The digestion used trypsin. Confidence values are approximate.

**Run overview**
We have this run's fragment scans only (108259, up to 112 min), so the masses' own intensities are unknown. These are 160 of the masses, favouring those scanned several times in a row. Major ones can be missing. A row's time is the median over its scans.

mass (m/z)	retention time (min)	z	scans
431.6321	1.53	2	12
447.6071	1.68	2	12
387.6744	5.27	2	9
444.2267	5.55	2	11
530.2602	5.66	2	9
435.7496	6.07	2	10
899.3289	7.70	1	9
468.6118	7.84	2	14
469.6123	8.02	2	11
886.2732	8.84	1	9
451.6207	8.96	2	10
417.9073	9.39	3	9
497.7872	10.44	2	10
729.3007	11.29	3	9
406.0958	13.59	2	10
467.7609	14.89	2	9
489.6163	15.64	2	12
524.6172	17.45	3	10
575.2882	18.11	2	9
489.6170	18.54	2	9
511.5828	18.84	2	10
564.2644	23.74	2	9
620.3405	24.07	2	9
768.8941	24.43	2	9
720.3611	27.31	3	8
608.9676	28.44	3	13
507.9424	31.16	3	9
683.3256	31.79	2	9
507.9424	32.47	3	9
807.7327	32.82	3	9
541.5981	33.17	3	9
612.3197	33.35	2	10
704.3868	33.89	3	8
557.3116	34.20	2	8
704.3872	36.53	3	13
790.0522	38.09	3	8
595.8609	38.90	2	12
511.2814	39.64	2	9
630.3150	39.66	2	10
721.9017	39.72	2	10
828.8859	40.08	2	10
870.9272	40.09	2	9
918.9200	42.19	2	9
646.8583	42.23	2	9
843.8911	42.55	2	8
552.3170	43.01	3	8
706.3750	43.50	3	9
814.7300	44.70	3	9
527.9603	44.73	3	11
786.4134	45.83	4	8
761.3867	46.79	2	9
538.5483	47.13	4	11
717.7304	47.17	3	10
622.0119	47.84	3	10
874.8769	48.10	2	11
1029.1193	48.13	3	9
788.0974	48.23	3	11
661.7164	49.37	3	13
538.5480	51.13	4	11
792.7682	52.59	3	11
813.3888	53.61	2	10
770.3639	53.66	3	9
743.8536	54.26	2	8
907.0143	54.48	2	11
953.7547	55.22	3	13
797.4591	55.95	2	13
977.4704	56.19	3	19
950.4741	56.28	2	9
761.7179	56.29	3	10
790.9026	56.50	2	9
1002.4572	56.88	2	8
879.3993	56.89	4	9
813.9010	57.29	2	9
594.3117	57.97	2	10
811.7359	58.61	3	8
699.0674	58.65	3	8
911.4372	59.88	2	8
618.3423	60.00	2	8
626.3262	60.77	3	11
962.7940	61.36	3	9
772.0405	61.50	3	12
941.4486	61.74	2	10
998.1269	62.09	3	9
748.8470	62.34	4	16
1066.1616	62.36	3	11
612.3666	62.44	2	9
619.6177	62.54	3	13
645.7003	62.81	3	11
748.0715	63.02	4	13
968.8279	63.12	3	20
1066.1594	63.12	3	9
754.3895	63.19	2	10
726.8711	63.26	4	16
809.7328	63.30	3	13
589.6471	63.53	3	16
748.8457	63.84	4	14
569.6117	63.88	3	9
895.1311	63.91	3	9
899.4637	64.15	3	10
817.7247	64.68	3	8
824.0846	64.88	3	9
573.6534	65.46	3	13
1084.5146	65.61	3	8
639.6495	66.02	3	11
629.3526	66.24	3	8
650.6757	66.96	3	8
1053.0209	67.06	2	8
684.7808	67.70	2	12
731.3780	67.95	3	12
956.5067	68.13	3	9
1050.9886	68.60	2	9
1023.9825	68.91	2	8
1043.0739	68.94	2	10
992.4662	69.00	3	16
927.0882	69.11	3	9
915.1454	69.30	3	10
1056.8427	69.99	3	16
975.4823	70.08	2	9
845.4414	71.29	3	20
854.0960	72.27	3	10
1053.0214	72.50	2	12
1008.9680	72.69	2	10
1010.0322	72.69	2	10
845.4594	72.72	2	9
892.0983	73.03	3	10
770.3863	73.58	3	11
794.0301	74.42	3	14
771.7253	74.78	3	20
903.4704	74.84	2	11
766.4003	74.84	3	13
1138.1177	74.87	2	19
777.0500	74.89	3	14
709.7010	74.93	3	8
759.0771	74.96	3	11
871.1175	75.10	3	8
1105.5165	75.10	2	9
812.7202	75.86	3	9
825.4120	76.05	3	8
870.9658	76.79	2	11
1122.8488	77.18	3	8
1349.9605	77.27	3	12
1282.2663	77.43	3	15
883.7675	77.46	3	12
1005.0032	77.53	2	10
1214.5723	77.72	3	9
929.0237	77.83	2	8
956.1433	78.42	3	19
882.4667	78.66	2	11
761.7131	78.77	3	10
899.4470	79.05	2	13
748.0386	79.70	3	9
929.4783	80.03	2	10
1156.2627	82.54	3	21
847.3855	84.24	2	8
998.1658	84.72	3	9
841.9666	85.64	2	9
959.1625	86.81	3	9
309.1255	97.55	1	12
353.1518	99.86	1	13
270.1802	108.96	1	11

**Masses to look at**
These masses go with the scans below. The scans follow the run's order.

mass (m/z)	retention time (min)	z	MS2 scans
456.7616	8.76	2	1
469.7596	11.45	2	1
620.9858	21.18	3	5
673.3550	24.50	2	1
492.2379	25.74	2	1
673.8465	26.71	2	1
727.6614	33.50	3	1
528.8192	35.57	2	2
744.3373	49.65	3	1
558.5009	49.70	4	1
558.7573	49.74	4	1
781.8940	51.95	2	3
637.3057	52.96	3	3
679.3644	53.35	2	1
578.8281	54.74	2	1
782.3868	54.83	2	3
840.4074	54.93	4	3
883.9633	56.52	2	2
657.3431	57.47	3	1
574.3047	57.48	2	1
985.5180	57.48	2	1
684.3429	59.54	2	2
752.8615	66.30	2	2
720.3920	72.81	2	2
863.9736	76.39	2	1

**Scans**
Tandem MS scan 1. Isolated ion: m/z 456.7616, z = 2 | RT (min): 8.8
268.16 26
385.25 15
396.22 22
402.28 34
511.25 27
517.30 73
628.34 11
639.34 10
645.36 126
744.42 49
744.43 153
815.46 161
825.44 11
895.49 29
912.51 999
Rank 1: PAVQDKVR 0.99
Peak identities: [(268.16, "b3"), (385.25, "y3-NH3"), (396.22, "b4"), (402.28, "y3"), (511.25, "b5"), (517.30, "y4"), (628.34, "y5-NH3"), (639.34, "b6"), (645.36, "y5"), (744.43, "y6"), (815.46, "y7"), (912.51, "prec")]

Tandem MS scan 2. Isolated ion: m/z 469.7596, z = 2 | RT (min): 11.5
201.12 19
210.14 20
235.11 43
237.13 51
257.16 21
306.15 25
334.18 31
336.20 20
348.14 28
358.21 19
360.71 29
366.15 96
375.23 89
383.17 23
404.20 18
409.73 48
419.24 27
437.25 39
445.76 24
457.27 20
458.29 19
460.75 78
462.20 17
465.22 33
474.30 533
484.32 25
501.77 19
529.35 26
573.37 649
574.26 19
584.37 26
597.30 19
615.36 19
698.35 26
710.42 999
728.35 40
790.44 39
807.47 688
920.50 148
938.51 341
Rank 1: unassigned

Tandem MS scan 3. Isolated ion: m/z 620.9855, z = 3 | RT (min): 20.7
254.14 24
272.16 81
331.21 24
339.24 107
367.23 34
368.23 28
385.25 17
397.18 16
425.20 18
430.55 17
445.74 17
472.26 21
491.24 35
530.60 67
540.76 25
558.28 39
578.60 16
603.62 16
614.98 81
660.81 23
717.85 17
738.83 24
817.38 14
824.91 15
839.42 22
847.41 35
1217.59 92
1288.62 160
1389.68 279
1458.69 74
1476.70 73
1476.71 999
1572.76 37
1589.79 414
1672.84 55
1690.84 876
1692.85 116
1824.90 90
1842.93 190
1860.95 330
Rank 1: GITISTAHVEYQTERR 0.99
Peak identities: [(254.14, "b3-H2O"), (272.16, "b3"), (331.21, "y2"), (367.23, "b4-H2O"), (397.18, "internal STAH"), (491.24, "y7²⁺"), (530.60, "y13³⁺"), (540.76, "y8²⁺"), (614.98, "prec-H2O³⁺"), (1217.59, "y9"), (1288.62, "y10"), (1389.68, "y11"), (1458.69, "y12-H2O"), (1476.71, "y12"), (1572.76, "y13-NH3"), (1589.79, "y13"), (1672.84, "y14-H2O"), (1690.84, "y14"), (1860.95, "prec")]

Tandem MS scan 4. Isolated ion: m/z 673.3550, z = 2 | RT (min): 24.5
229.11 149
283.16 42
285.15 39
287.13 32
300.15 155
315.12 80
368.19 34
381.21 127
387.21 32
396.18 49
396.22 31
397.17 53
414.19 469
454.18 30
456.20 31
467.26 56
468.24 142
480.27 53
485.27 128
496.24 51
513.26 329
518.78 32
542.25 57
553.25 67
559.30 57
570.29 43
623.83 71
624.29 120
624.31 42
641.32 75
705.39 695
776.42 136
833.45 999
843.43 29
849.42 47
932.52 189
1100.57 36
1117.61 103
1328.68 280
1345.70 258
Rank 1: VEANVGAPQVAYK 0.99
Peak identities: [(300.15, "b3"), (381.21, "y3"), (396.18, "b4-H2O"), (397.17, "b4-NH3"), (414.19, "b4"), (480.27, "y4"), (485.27, "a5"), (496.24, "b5-NH3"), (513.26, "b5"), (553.25, "b6-NH3"), (559.30, "y11²⁺"), (570.29, "b6"), (623.83, "y12²⁺"), (624.29, "b7-NH3"), (641.32, "b7"), (705.39, "y6"), (776.42, "y7"), (833.45, "y8"), (849.42, "b9-NH3"), (932.52, "y9"), (1100.57, "y11-NH3"), (1117.61, "y11"), (1345.70, "prec")]

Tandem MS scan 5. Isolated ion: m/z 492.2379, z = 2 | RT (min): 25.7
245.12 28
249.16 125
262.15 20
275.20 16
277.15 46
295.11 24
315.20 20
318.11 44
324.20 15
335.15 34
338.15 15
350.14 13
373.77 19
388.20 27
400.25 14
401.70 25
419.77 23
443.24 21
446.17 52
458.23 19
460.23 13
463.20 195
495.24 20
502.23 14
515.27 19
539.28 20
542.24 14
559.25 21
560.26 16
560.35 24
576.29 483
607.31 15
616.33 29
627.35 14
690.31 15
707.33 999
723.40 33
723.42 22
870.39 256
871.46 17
Rank 1: LYMLQC(cam)R 0.99
Peak identities: [(249.16, "a2"), (277.15, "b2"), (295.11, "internal YM"), (335.15, "y2"), (446.17, "y3-NH3"), (463.20, "y3"), (576.29, "y4"), (690.31, "y5-NH3"), (707.33, "y5"), (870.39, "y6")]

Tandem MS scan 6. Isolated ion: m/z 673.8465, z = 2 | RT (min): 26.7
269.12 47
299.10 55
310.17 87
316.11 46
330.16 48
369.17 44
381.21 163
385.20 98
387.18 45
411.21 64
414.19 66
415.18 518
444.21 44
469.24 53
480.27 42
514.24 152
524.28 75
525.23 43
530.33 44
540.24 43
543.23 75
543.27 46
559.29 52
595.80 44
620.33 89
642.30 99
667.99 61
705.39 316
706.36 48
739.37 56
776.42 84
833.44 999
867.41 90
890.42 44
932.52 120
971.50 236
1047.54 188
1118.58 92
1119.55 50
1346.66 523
Compared with scan 4, this peptide measures about 0.98 Da heavier. Recurring here: scan 4's y3, y4, y6, y7, y8 and y9. Shifted by that mass: that scan's b4 to 415.18, b5 to 514.24, b7 to 642.30, y11 to 1118.58.
Rank 1: VEAN(deam)VGAPQVAYK 0.99
Peak identities: [(310.17, "y2"), (316.11, "internal EAN(deam)"), (381.21, "y3"), (387.18, "a4"), (415.18, "b4"), (480.27, "y4"), (514.24, "b5"), (524.28, "y10²⁺"), (559.29, "internal PQVAY"), (642.30, "b7"), (705.39, "y6"), (739.37, "b8"), (776.42, "y7"), (833.44, "y8"), (867.41, "b9"), (932.52, "y9"), (1047.54, "y10"), (1118.58, "y11")]

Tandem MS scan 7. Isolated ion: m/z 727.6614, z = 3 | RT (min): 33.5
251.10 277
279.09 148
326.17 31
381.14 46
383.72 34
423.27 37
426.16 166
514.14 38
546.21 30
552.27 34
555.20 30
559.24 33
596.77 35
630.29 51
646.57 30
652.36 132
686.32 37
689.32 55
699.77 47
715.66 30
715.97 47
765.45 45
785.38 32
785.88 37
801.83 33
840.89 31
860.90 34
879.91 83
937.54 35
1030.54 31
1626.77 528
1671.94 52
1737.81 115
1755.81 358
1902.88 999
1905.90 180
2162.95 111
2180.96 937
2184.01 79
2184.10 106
Rank 1: DYFEGNC(cam)DKDTAIETFKK 0.90
Peak identities: [(279.09, "b2"), (426.16, "b3"), (555.20, "b4"), (652.36, "y5"), (699.77, "b12-H2O²⁺"), (765.45, "y6"), (785.38, "y13²⁺"), (785.88, "y13²⁺ isotope"), (937.54, "y8"), (1626.77, "y14"), (1737.81, "y15-H2O"), (1755.81, "y15"), (1902.88, "y16"), (2180.96, "prec")]

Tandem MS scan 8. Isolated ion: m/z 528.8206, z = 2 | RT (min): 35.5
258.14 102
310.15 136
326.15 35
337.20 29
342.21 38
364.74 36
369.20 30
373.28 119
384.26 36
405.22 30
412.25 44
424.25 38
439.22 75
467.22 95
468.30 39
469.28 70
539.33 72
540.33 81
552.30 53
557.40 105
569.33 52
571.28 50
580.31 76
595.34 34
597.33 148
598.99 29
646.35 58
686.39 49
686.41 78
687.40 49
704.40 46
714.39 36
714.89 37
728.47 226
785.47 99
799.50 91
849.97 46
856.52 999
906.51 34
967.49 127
Rank 1: SLGAGNAILIK 0.99
Peak identities: [(258.14, "b3"), (373.28, "y3"), (557.40, "y5"), (571.28, "b7"), (728.47, "y7"), (799.50, "y8"), (856.52, "y9")]

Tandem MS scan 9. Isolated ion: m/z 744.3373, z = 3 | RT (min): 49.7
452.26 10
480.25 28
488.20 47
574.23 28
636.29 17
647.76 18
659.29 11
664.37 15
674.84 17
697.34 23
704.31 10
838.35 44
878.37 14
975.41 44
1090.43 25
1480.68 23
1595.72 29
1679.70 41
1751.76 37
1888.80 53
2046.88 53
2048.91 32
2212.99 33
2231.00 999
Rank 1: ALASHALC(cam)IFGDHSDVMAC(cam)R 0.99
Peak identities: [(452.26, "a5"), (480.25, "b5"), (488.20, "y8²⁺"), (574.23, "y10²⁺"), (636.29, "y5"), (647.76, "y11²⁺"), (664.37, "b7"), (697.34, "b13²⁺"), (704.31, "y12²⁺"), (838.35, "y7"), (975.41, "y8"), (1090.43, "y9"), (1480.68, "b14"), (1595.72, "b15"), (1751.76, "y15"), (1888.80, "y16"), (2046.88, "y18"), (2231.00, "prec")]

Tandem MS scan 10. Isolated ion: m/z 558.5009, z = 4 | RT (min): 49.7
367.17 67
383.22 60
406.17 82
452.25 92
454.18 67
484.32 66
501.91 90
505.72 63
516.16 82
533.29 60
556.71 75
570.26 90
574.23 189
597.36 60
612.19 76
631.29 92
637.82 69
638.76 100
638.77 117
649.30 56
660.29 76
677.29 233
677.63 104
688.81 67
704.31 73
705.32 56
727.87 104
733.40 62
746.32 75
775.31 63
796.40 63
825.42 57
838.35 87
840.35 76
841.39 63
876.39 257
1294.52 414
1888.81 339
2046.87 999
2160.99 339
The same neutral mass as scan 9, in a different charge state and at about the same time. Recurring here: scan 9's y7, y10²⁺, y12²⁺, y16 and y18.
Rank 1: ALASHALC(cam)IFGDHSDVMAC(cam)R 0.90
Peak identities: [(574.23, "y10²⁺"), (638.76, "y11-H2O²⁺"), (704.31, "y12²⁺"), (775.31, "y13-H2O²⁺"), (838.35, "y7"), (876.39, "y15²⁺"), (1294.52, "y11"), (1888.81, "y16"), (2046.87, "y18")]

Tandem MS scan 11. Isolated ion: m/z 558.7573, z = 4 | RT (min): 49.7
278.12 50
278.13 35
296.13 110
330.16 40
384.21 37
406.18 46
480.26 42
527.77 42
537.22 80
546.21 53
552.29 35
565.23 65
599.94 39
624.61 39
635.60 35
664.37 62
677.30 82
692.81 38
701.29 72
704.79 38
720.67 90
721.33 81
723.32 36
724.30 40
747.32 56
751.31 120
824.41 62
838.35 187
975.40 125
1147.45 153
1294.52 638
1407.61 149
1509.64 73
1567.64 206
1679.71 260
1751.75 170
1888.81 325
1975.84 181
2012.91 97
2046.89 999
Rank 1: ALASHALC(cam)IFGDHSDVMAC(cam)R via the M+1 peak 0.99
Peak identities: [(278.12, "internal ASH-H2O"), (296.13, "internal ASH"), (406.18, "y3"), (480.26, "b5"), (537.22, "y4"), (565.23, "y10-H2O²⁺"), (664.37, "b7"), (720.67, "y19³⁺"), (751.31, "y6"), (824.41, "b8"), (838.35, "y7"), (975.40, "y8"), (1147.45, "y10"), (1294.52, "y11"), (1407.61, "y12"), (1567.64, "y13"), (1751.75, "y15"), (1888.81, "y16"), (1975.84, "y17"), (2046.89, "y18")]

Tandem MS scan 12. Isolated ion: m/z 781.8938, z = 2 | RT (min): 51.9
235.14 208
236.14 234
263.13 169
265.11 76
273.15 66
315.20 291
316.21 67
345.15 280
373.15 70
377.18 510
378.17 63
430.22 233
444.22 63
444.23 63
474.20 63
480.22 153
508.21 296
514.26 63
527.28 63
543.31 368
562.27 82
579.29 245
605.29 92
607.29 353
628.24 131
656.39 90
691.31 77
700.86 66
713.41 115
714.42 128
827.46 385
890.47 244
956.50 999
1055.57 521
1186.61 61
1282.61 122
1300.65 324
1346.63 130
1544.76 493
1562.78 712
Rank 1: YVNMVENGILDPAK 0.99
Peak identities: [(235.14, "a2"), (263.13, "b2"), (315.20, "y3"), (345.15, "internal VNM"), (377.18, "b3"), (430.22, "y4"), (444.22, "internal VNMV"), (474.20, "internal NMVE"), (480.22, "a4"), (508.21, "b4"), (543.31, "y5"), (579.29, "a5"), (607.29, "b5"), (656.39, "y6"), (713.41, "y7"), (827.46, "y8"), (956.50, "y9"), (1055.57, "y10"), (1186.61, "y11"), (1282.61, "y12-H2O"), (1300.65, "y12"), (1562.78, "prec")]

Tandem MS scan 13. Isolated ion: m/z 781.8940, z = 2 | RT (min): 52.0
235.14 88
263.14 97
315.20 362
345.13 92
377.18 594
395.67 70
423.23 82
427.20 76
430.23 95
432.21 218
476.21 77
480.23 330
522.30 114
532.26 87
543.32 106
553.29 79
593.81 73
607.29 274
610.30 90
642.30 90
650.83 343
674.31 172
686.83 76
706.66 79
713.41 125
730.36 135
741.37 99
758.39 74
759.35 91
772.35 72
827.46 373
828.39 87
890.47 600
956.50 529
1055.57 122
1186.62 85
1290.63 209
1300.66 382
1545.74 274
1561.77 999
Same precursor as scan 12 and at about the same time. Recurring here: that scan's y4, y5, y7, y8, y9, y10, y11 and y12.
Rank 1: YVNMVENGILDPAK 0.99
Peak identities: [(235.14, "a2"), (263.14, "b2"), (377.18, "b3"), (430.23, "y4"), (543.32, "y5"), (593.81, "y11²⁺"), (607.29, "b5"), (650.83, "y12²⁺"), (713.41, "y7"), (827.46, "y8"), (956.50, "y9"), (1055.57, "y10"), (1186.62, "y11"), (1300.66, "y12")]

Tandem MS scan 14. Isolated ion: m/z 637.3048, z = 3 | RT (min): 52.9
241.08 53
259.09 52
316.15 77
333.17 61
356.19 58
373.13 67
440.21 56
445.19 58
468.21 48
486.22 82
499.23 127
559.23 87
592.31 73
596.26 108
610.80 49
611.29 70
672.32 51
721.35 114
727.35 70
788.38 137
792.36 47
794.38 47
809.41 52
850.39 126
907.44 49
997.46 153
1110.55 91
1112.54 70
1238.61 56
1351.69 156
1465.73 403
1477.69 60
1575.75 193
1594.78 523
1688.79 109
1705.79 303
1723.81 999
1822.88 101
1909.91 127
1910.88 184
Rank 1: SVEENLQLFEEMKEGK 0.99
Peak identities: [(316.15, "b3"), (333.17, "y3"), (373.13, "internal EEN"), (445.19, "b4"), (486.22, "internal EENL"), (499.23, "y8²⁺"), (559.23, "b5"), (592.31, "y5"), (610.80, "y10-H2O²⁺"), (611.29, "y10-NH3²⁺"), (672.32, "b6"), (721.35, "y6"), (850.39, "y7"), (997.46, "y8"), (1110.55, "y9"), (1238.61, "y10"), (1351.69, "y11"), (1465.73, "y12"), (1594.78, "y13"), (1688.79, "b14-H2O"), (1705.79, "y14-H2O"), (1723.81, "y14"), (1822.88, "y15"), (1909.91, "prec")]

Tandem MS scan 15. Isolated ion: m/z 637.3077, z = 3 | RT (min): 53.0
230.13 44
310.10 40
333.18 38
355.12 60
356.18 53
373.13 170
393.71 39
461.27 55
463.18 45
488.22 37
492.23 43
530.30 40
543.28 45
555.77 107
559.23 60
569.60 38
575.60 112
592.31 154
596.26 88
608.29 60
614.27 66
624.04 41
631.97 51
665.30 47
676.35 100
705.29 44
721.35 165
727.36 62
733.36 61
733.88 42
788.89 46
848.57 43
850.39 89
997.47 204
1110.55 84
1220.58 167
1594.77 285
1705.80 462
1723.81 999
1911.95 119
Same precursor as scan 14 and at about the same time. Shared peaks include that scan's y3, y5, y6, y7, y8, y9, y13 and y14.
Rank 1: SVEENLQLFEEMKEGK 0.99
Peak identities: [(333.18, "y3"), (461.27, "y4"), (555.77, "y9²⁺"), (559.23, "b5"), (592.31, "y5"), (608.29, "y15³⁺"), (676.35, "y11²⁺"), (721.35, "y6"), (733.36, "y12²⁺"), (788.89, "y13-H2O²⁺"), (850.39, "y7"), (997.47, "y8"), (1110.55, "y9"), (1220.58, "y10-H2O"), (1594.77, "y13"), (1705.80, "y14-H2O"), (1723.81, "y14")]

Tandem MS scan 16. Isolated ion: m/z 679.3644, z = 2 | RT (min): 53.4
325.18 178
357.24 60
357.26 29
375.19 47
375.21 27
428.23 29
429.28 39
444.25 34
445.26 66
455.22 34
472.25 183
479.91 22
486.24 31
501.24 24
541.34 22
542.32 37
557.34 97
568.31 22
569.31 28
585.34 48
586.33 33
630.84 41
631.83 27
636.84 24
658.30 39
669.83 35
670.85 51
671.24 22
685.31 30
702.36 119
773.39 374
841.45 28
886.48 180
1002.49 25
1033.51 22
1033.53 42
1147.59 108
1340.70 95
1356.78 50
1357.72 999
Rank 1: PLNFLAC(cam)NAPIK 0.99
Peak identities: [(325.18, "b3"), (357.24, "y3"), (444.25, "a4"), (455.22, "b4-NH3"), (472.25, "b4"), (568.31, "b5-NH3"), (585.34, "b5"), (630.84, "y11²⁺"), (670.85, "prec-NH3²⁺"), (702.36, "y6"), (773.39, "y7"), (886.48, "y8"), (1033.53, "y9"), (1147.59, "y10"), (1357.72, "prec")]

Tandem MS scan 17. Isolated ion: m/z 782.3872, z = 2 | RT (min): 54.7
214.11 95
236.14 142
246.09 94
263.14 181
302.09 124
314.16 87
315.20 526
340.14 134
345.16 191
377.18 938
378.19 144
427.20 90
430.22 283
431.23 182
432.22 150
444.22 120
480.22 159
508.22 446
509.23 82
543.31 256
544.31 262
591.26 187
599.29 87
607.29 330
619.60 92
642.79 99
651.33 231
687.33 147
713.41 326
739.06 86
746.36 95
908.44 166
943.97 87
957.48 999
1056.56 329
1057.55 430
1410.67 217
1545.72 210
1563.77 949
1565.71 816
Relative to scan 13, this peptide measures about 0.99 Da heavier. The peaks in common include scan 13's b2, b3, b5, y4, y5 and y7. Moved by the same mass, divided by the ion's charge: scan 13's y9 to 957.48, y10 to 1056.56, y12²⁺ to 651.33.
Rank 1: YVNMVEN(deam)GILDPAK 0.98
Peak identities: [(246.09, "internal NM"), (263.14, "b2"), (302.09, "internal EN(deam)G"), (315.20, "y3"), (345.16, "internal VNM"), (377.18, "b3"), (430.22, "y4"), (444.22, "internal VNMV"), (480.22, "a4"), (508.22, "b4"), (543.31, "y5"), (607.29, "b5"), (642.79, "y12-NH3²⁺"), (651.33, "y12²⁺"), (713.41, "y7"), (957.48, "y9"), (1056.56, "y10")]

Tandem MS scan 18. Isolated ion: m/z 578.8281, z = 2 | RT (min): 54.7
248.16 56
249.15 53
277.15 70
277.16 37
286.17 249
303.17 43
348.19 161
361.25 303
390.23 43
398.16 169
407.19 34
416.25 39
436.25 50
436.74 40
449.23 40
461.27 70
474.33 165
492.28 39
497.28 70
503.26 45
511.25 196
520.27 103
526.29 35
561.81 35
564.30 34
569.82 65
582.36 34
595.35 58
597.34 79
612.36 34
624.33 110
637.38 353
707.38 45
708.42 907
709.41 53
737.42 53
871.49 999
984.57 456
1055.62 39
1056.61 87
Rank 1: TALYAYLITK 0.99
Peak identities: [(248.16, "y2"), (348.19, "internal ALY"), (361.25, "y3"), (436.25, "y7²⁺"), (449.23, "b4"), (461.27, "internal AYLI"), (474.33, "y4"), (492.28, "a5"), (520.27, "b5"), (569.82, "prec-H2O²⁺"), (637.38, "y5"), (708.42, "y6"), (871.49, "y7"), (984.57, "y8"), (1055.62, "y9")]

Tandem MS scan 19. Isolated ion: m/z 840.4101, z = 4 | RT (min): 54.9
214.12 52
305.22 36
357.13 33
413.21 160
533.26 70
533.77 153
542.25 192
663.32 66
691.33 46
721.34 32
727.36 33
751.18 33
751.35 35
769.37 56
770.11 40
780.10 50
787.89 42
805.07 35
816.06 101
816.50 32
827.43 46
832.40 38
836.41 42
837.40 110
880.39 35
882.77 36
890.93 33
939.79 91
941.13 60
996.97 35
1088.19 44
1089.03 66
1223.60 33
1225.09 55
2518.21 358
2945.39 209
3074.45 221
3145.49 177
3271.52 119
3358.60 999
Rank 1: VNAQEGNSLPVSAFKDYVDGTTPSGSAAYEKR 0.60
Peak identities: [(214.12, "b2"), (413.21, "b4"), (533.26, "y10²⁺"), (542.25, "b5"), (769.37, "y29⁴⁺"), (816.06, "y23³⁺"), (882.77, "y25³⁺"), (939.79, "y27³⁺"), (1223.60, "y23²⁺"), (3074.45, "y29"), (3145.49, "y30"), (3358.60, "prec")]

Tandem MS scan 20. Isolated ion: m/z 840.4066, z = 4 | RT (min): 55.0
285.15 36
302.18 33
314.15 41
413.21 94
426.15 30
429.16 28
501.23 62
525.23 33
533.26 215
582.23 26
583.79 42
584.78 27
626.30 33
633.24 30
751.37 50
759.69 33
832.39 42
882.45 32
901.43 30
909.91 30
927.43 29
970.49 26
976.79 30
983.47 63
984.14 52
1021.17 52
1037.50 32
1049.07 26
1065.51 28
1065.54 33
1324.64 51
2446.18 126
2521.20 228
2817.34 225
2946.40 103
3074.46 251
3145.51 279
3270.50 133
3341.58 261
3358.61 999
Rank 1: VNAQEGNSLPVSAFKDYVDGTTPSGSAAYEKR 0.90
Peak identities: [(314.15, "internal NAQ"), (413.21, "b4"), (525.23, "b5-NH3"), (533.26, "y10²⁺"), (583.79, "y11²⁺"), (1037.50, "b20-H2O²⁺"), (1065.54, "y10"), (1324.64, "y13"), (2446.18, "y23"), (2817.34, "y27"), (2946.40, "y28"), (3074.46, "y29"), (3145.51, "y30"), (3358.61, "prec")]

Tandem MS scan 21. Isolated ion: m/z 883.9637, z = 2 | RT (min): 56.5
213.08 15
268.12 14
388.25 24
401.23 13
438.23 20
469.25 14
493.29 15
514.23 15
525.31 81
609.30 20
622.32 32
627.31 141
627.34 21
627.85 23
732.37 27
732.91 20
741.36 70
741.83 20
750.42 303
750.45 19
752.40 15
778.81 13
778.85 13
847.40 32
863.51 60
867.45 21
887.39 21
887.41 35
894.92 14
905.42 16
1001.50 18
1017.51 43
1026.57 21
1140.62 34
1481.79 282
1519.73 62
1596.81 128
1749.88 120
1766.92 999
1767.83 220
Rank 1: GLDPMLNYIPQHIQK 0.99
Peak identities: [(268.12, "b3-H2O"), (514.23, "b5"), (525.31, "y4"), (609.30, "b6-H2O"), (627.31, "b6"), (732.37, "internal PMLNYI"), (741.36, "b7"), (750.42, "y6"), (863.51, "y7"), (887.39, "b8-NH3"), (1017.51, "b9"), (1026.57, "y8"), (1140.62, "y9"), (1481.79, "y12"), (1596.81, "y13"), (1766.92, "prec")]

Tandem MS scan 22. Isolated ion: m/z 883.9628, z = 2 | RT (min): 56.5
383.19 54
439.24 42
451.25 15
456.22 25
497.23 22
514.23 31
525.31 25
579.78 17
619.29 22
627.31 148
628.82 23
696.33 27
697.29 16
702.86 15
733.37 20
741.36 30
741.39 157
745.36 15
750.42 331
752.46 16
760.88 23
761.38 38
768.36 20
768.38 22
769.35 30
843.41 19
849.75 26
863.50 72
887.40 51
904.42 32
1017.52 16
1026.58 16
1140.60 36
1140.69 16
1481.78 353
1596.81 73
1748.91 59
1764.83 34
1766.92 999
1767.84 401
Same precursor as scan 21 and at about the same time. Shared peaks include scan 21's b9, y4, y6, y7, y8, y9, y12 and y13.
Rank 1: GLDPMLNYIPQHIQK 0.99
Peak identities: [(383.19, "b4"), (514.23, "b5"), (525.31, "y4"), (627.31, "b6"), (741.36, "b7"), (741.39, "y12²⁺"), (750.42, "y6"), (863.50, "y7"), (887.40, "b8-NH3"), (904.42, "b8"), (1017.52, "b9"), (1026.58, "y8"), (1140.60, "y9"), (1481.78, "y12"), (1596.81, "y13"), (1766.92, "prec")]

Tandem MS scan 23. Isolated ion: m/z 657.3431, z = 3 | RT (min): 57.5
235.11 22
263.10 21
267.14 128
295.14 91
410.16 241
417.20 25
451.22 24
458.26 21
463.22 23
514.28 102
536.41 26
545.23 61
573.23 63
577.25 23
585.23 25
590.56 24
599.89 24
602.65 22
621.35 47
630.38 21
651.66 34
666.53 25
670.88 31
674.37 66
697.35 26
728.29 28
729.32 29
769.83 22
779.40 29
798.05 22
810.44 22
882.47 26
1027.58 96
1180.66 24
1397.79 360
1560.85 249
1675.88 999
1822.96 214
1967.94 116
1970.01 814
Rank 1: FFDYGVTLPQKEDVIAK 0.99
Peak identities: [(235.11, "internal FD-CO"), (263.10, "internal FD"), (267.14, "a2"), (295.14, "b2"), (410.16, "b3"), (514.28, "y9²⁺"), (545.23, "a4"), (573.23, "b4"), (621.35, "y11²⁺"), (651.66, "prec-NH3³⁺"), (670.88, "y12²⁺"), (674.37, "y6"), (697.35, "internal PQKEDV"), (729.32, "b6"), (1027.58, "y9"), (1397.79, "y13"), (1560.85, "y14"), (1675.88, "y15"), (1822.96, "y16"), (1970.01, "prec")]

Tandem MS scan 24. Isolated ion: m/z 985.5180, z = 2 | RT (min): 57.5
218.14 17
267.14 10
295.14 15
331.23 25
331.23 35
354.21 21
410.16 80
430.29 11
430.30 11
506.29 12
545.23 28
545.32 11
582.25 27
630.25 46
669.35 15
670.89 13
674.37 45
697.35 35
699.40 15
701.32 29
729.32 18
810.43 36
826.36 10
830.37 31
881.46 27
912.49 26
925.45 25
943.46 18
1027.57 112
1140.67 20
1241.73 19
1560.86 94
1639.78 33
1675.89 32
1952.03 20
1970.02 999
The same neutral mass as scan 23, in a different charge state and at about the same time. Recurring here: scan 23's b3, b6, y6, y9, y12²⁺, y14 and y15.
Rank 1: FFDYGVTLPQKEDVIAK 0.99
Peak identities: [(331.23, "y3"), (410.16, "b3"), (430.30, "y4"), (545.32, "y5"), (630.25, "b5"), (670.89, "y12²⁺"), (674.37, "y6"), (697.35, "internal PQKEDV"), (699.40, "y13²⁺"), (701.32, "a6"), (729.32, "b6"), (830.37, "b7"), (925.45, "b8-H2O"), (943.46, "b8"), (1027.57, "y9"), (1140.67, "y10"), (1241.73, "y11"), (1560.86, "y14"), (1639.78, "b14"), (1675.89, "y15"), (1970.02, "prec")]

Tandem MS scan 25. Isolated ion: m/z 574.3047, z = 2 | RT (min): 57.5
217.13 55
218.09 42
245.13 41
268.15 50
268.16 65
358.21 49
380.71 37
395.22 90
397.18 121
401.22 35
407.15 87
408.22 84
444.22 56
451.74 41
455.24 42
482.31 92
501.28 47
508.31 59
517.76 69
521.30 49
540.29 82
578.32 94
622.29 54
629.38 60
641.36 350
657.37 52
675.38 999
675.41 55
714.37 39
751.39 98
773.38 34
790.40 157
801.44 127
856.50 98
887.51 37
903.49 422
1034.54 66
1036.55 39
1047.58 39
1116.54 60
Rank 1: IMLDPGIGFGK 0.99
Peak identities: [(217.13, "a2"), (245.13, "b2"), (268.16, "internal PGI"), (358.21, "b3"), (408.22, "y4"), (455.24, "b4-H2O"), (517.76, "y10²⁺"), (521.30, "y5"), (578.32, "y6"), (675.38, "y7"), (773.38, "y8-NH3"), (790.40, "y8"), (903.49, "y9"), (1034.54, "y10")]

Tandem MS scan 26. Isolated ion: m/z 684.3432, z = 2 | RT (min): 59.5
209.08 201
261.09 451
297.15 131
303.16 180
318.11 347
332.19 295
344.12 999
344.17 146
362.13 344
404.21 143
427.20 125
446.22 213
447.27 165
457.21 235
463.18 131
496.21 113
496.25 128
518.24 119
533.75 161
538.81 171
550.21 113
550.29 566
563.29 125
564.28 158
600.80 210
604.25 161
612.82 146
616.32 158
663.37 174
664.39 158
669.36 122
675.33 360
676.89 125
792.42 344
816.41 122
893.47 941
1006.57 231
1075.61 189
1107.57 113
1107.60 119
Rank 1: METITEIFAANK 0.99
Peak identities: [(261.09, "b2"), (332.19, "y3"), (344.12, "b3-H2O"), (362.13, "b3"), (457.21, "b4-H2O"), (550.29, "y5"), (663.37, "y6"), (675.33, "prec-H2O²⁺"), (792.42, "y7"), (893.47, "y8"), (1006.57, "y9"), (1107.60, "y10")]

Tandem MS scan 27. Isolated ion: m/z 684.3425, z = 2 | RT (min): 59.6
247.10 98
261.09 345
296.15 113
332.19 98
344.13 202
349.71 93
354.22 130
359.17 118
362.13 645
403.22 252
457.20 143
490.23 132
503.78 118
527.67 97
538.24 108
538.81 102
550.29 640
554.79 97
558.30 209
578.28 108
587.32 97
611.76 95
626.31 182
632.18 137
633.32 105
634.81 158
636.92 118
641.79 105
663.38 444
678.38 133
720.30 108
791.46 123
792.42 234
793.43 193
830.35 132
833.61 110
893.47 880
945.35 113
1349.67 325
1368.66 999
The same precursor as scan 26 and at about the same time. Recurring here: that scan's b2, b3, y3, y5, y6, y7 and y8.
Rank 1: METITEIFAANK 0.99
Peak identities: [(261.09, "b2"), (332.19, "y3"), (344.13, "b3-H2O"), (362.13, "b3"), (457.20, "b4-H2O"), (503.78, "y9²⁺"), (550.29, "y5"), (663.38, "y6"), (792.42, "y7"), (893.47, "y8")]

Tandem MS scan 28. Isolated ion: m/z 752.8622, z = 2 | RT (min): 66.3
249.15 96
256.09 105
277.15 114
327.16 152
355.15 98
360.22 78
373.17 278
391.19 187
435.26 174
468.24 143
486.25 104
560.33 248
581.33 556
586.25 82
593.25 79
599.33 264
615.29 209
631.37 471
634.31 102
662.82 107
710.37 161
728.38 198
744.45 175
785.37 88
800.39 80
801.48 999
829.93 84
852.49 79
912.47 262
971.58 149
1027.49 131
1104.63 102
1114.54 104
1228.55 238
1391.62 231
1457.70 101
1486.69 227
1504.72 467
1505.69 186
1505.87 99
Rank 1: LYNSDC(cam)GIFLFR 0.90
Peak identities: [(249.15, "a2"), (277.15, "b2"), (391.19, "b3"), (435.26, "y3"), (593.25, "b5"), (912.47, "y7"), (1027.49, "y8"), (1114.54, "y9"), (1228.55, "y10"), (1391.62, "y11")]
Probable second peptide in the scan: EGSVIIEPTSGNTGIGLASIAAAK/3 at m/z 752.73, with y4 360.22, b4 373.17, b5 486.25, y6 560.33, b6 599.33, y7 631.37, b7 728.38, y8 744.45, y9 801.48

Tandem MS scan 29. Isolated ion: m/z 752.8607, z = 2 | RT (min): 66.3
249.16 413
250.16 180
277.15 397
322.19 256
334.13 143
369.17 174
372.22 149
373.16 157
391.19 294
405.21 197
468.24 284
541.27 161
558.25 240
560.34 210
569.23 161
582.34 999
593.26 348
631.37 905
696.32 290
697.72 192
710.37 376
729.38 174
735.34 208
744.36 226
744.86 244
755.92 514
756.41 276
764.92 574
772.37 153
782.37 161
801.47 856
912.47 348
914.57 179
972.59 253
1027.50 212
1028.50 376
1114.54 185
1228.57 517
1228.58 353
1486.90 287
The same precursor as scan 28 and at about the same time. Shared peaks include scan 28's b2, b5, y7, y8, y9 and y10.
Rank 1: LYNSDC(cam)GIFLFR 0.99
Peak identities: [(249.16, "a2"), (277.15, "b2"), (322.19, "y2"), (582.34, "y4"), (593.26, "b5"), (696.32, "y11²⁺"), (744.36, "prec-NH3²⁺"), (744.86, "prec-NH3²⁺ isotope"), (912.47, "y7"), (1027.50, "y8"), (1114.54, "y9"), (1228.58, "y10")]

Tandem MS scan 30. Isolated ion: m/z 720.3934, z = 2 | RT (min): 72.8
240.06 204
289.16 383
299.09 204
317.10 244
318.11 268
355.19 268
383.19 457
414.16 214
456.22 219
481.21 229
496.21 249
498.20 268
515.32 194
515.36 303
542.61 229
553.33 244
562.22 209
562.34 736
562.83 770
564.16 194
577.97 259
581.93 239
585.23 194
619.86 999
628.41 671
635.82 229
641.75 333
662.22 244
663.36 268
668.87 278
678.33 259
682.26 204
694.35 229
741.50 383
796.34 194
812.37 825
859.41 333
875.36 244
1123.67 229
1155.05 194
Rank 1: NSDPGDIIILLGGR 0.99
Peak identities: [(289.16, "y3"), (299.09, "b3-H2O"), (317.10, "b3"), (383.19, "internal PGDI"), (414.16, "b4"), (515.32, "y5"), (553.33, "y11-H2O²⁺"), (562.34, "y11²⁺"), (562.83, "y11²⁺ isotope"), (619.86, "y12²⁺"), (628.41, "y6"), (663.36, "y13²⁺"), (682.26, "b7-NH3"), (741.50, "y7"), (812.37, "b8"), (1123.67, "y11")]

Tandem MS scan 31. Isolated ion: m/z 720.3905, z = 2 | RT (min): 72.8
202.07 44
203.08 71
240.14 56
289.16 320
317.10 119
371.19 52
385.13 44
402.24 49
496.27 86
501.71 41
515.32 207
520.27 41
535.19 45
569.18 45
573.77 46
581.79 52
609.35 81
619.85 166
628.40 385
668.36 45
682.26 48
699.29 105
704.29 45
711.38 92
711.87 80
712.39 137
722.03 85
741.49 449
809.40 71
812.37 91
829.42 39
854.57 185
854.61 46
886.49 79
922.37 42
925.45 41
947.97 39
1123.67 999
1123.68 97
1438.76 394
Same precursor as scan 30 and at about the same time. Shared peaks include that scan's b3, b8, y3, y5, y6, y7, y11 and y12²⁺.
Rank 1: NSDPGDIIILLGGR 0.99
Peak identities: [(289.16, "y3"), (317.10, "b3"), (385.13, "internal DPGD"), (402.24, "y4"), (496.27, "internal PGDII"), (515.32, "y5"), (569.18, "b6-NH3"), (619.85, "y12²⁺"), (628.40, "y6"), (682.26, "b7-NH3"), (699.29, "b7"), (711.38, "prec-H2O²⁺"), (711.87, "prec-NH3²⁺"), (741.49, "y7"), (812.37, "b8"), (854.57, "y8"), (925.45, "b9"), (1123.68, "y11")]

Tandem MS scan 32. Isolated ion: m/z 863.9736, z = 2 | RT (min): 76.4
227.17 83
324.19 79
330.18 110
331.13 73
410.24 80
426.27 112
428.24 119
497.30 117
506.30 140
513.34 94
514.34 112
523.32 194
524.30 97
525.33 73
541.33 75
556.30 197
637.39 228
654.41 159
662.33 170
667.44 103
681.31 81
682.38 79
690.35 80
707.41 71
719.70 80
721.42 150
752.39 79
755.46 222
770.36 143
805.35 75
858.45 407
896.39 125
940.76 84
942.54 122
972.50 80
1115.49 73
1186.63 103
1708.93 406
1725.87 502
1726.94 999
Rank 1: QVLSLITNPVDVIC(cam)R 0.90
Peak identities: [(324.19, "b3-NH3"), (410.24, "b4-H2O"), (513.34, "a5"), (523.32, "b5-H2O"), (524.30, "b5-NH3"), (541.33, "b5"), (637.39, "b6-NH3"), (654.41, "b6"), (662.33, "y5"), (755.46, "b7"), (858.45, "y7"), (1186.63, "y10"), (1726.94, "prec")]

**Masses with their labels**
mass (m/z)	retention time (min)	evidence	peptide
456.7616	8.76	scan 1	PAVQDKVR
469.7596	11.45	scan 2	unknown
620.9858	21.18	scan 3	GITISTAHVEYQTERR
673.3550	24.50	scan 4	VEANVGAPQVAYK
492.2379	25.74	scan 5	LYMLQC(cam)R
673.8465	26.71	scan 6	VEAN(deam)VGAPQVAYK
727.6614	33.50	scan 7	DYFEGNC(cam)DKDTAIETFKK
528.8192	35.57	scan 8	SLGAGNAILIK
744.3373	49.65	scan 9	ALASHALC(cam)IFGDHSDVMAC(cam)R
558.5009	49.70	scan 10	ALASHALC(cam)IFGDHSDVMAC(cam)R
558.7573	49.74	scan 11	ALASHALC(cam)IFGDHSDVMAC(cam)R via the M+1 peak
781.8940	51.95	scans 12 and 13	YVNMVENGILDPAK
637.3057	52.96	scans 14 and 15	SVEENLQLFEEMKEGK
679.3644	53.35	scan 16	PLNFLAC(cam)NAPIK
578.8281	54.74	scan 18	TALYAYLITK
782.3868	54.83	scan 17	YVNMVEN(deam)GILDPAK
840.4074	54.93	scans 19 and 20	VNAQEGNSLPVSAFKDYVDGTTPSGSAAYEKR
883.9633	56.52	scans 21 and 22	GLDPMLNYIPQHIQK
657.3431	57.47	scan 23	FFDYGVTLPQKEDVIAK
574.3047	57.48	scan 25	IMLDPGIGFGK
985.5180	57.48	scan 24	FFDYGVTLPQKEDVIAK
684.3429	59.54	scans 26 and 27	METITEIFAANK
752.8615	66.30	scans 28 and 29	LYNSDC(cam)GIFLFR
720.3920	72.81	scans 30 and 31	NSDPGDIIILLGGR
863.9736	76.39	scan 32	QVLSLITNPVDVIC(cam)R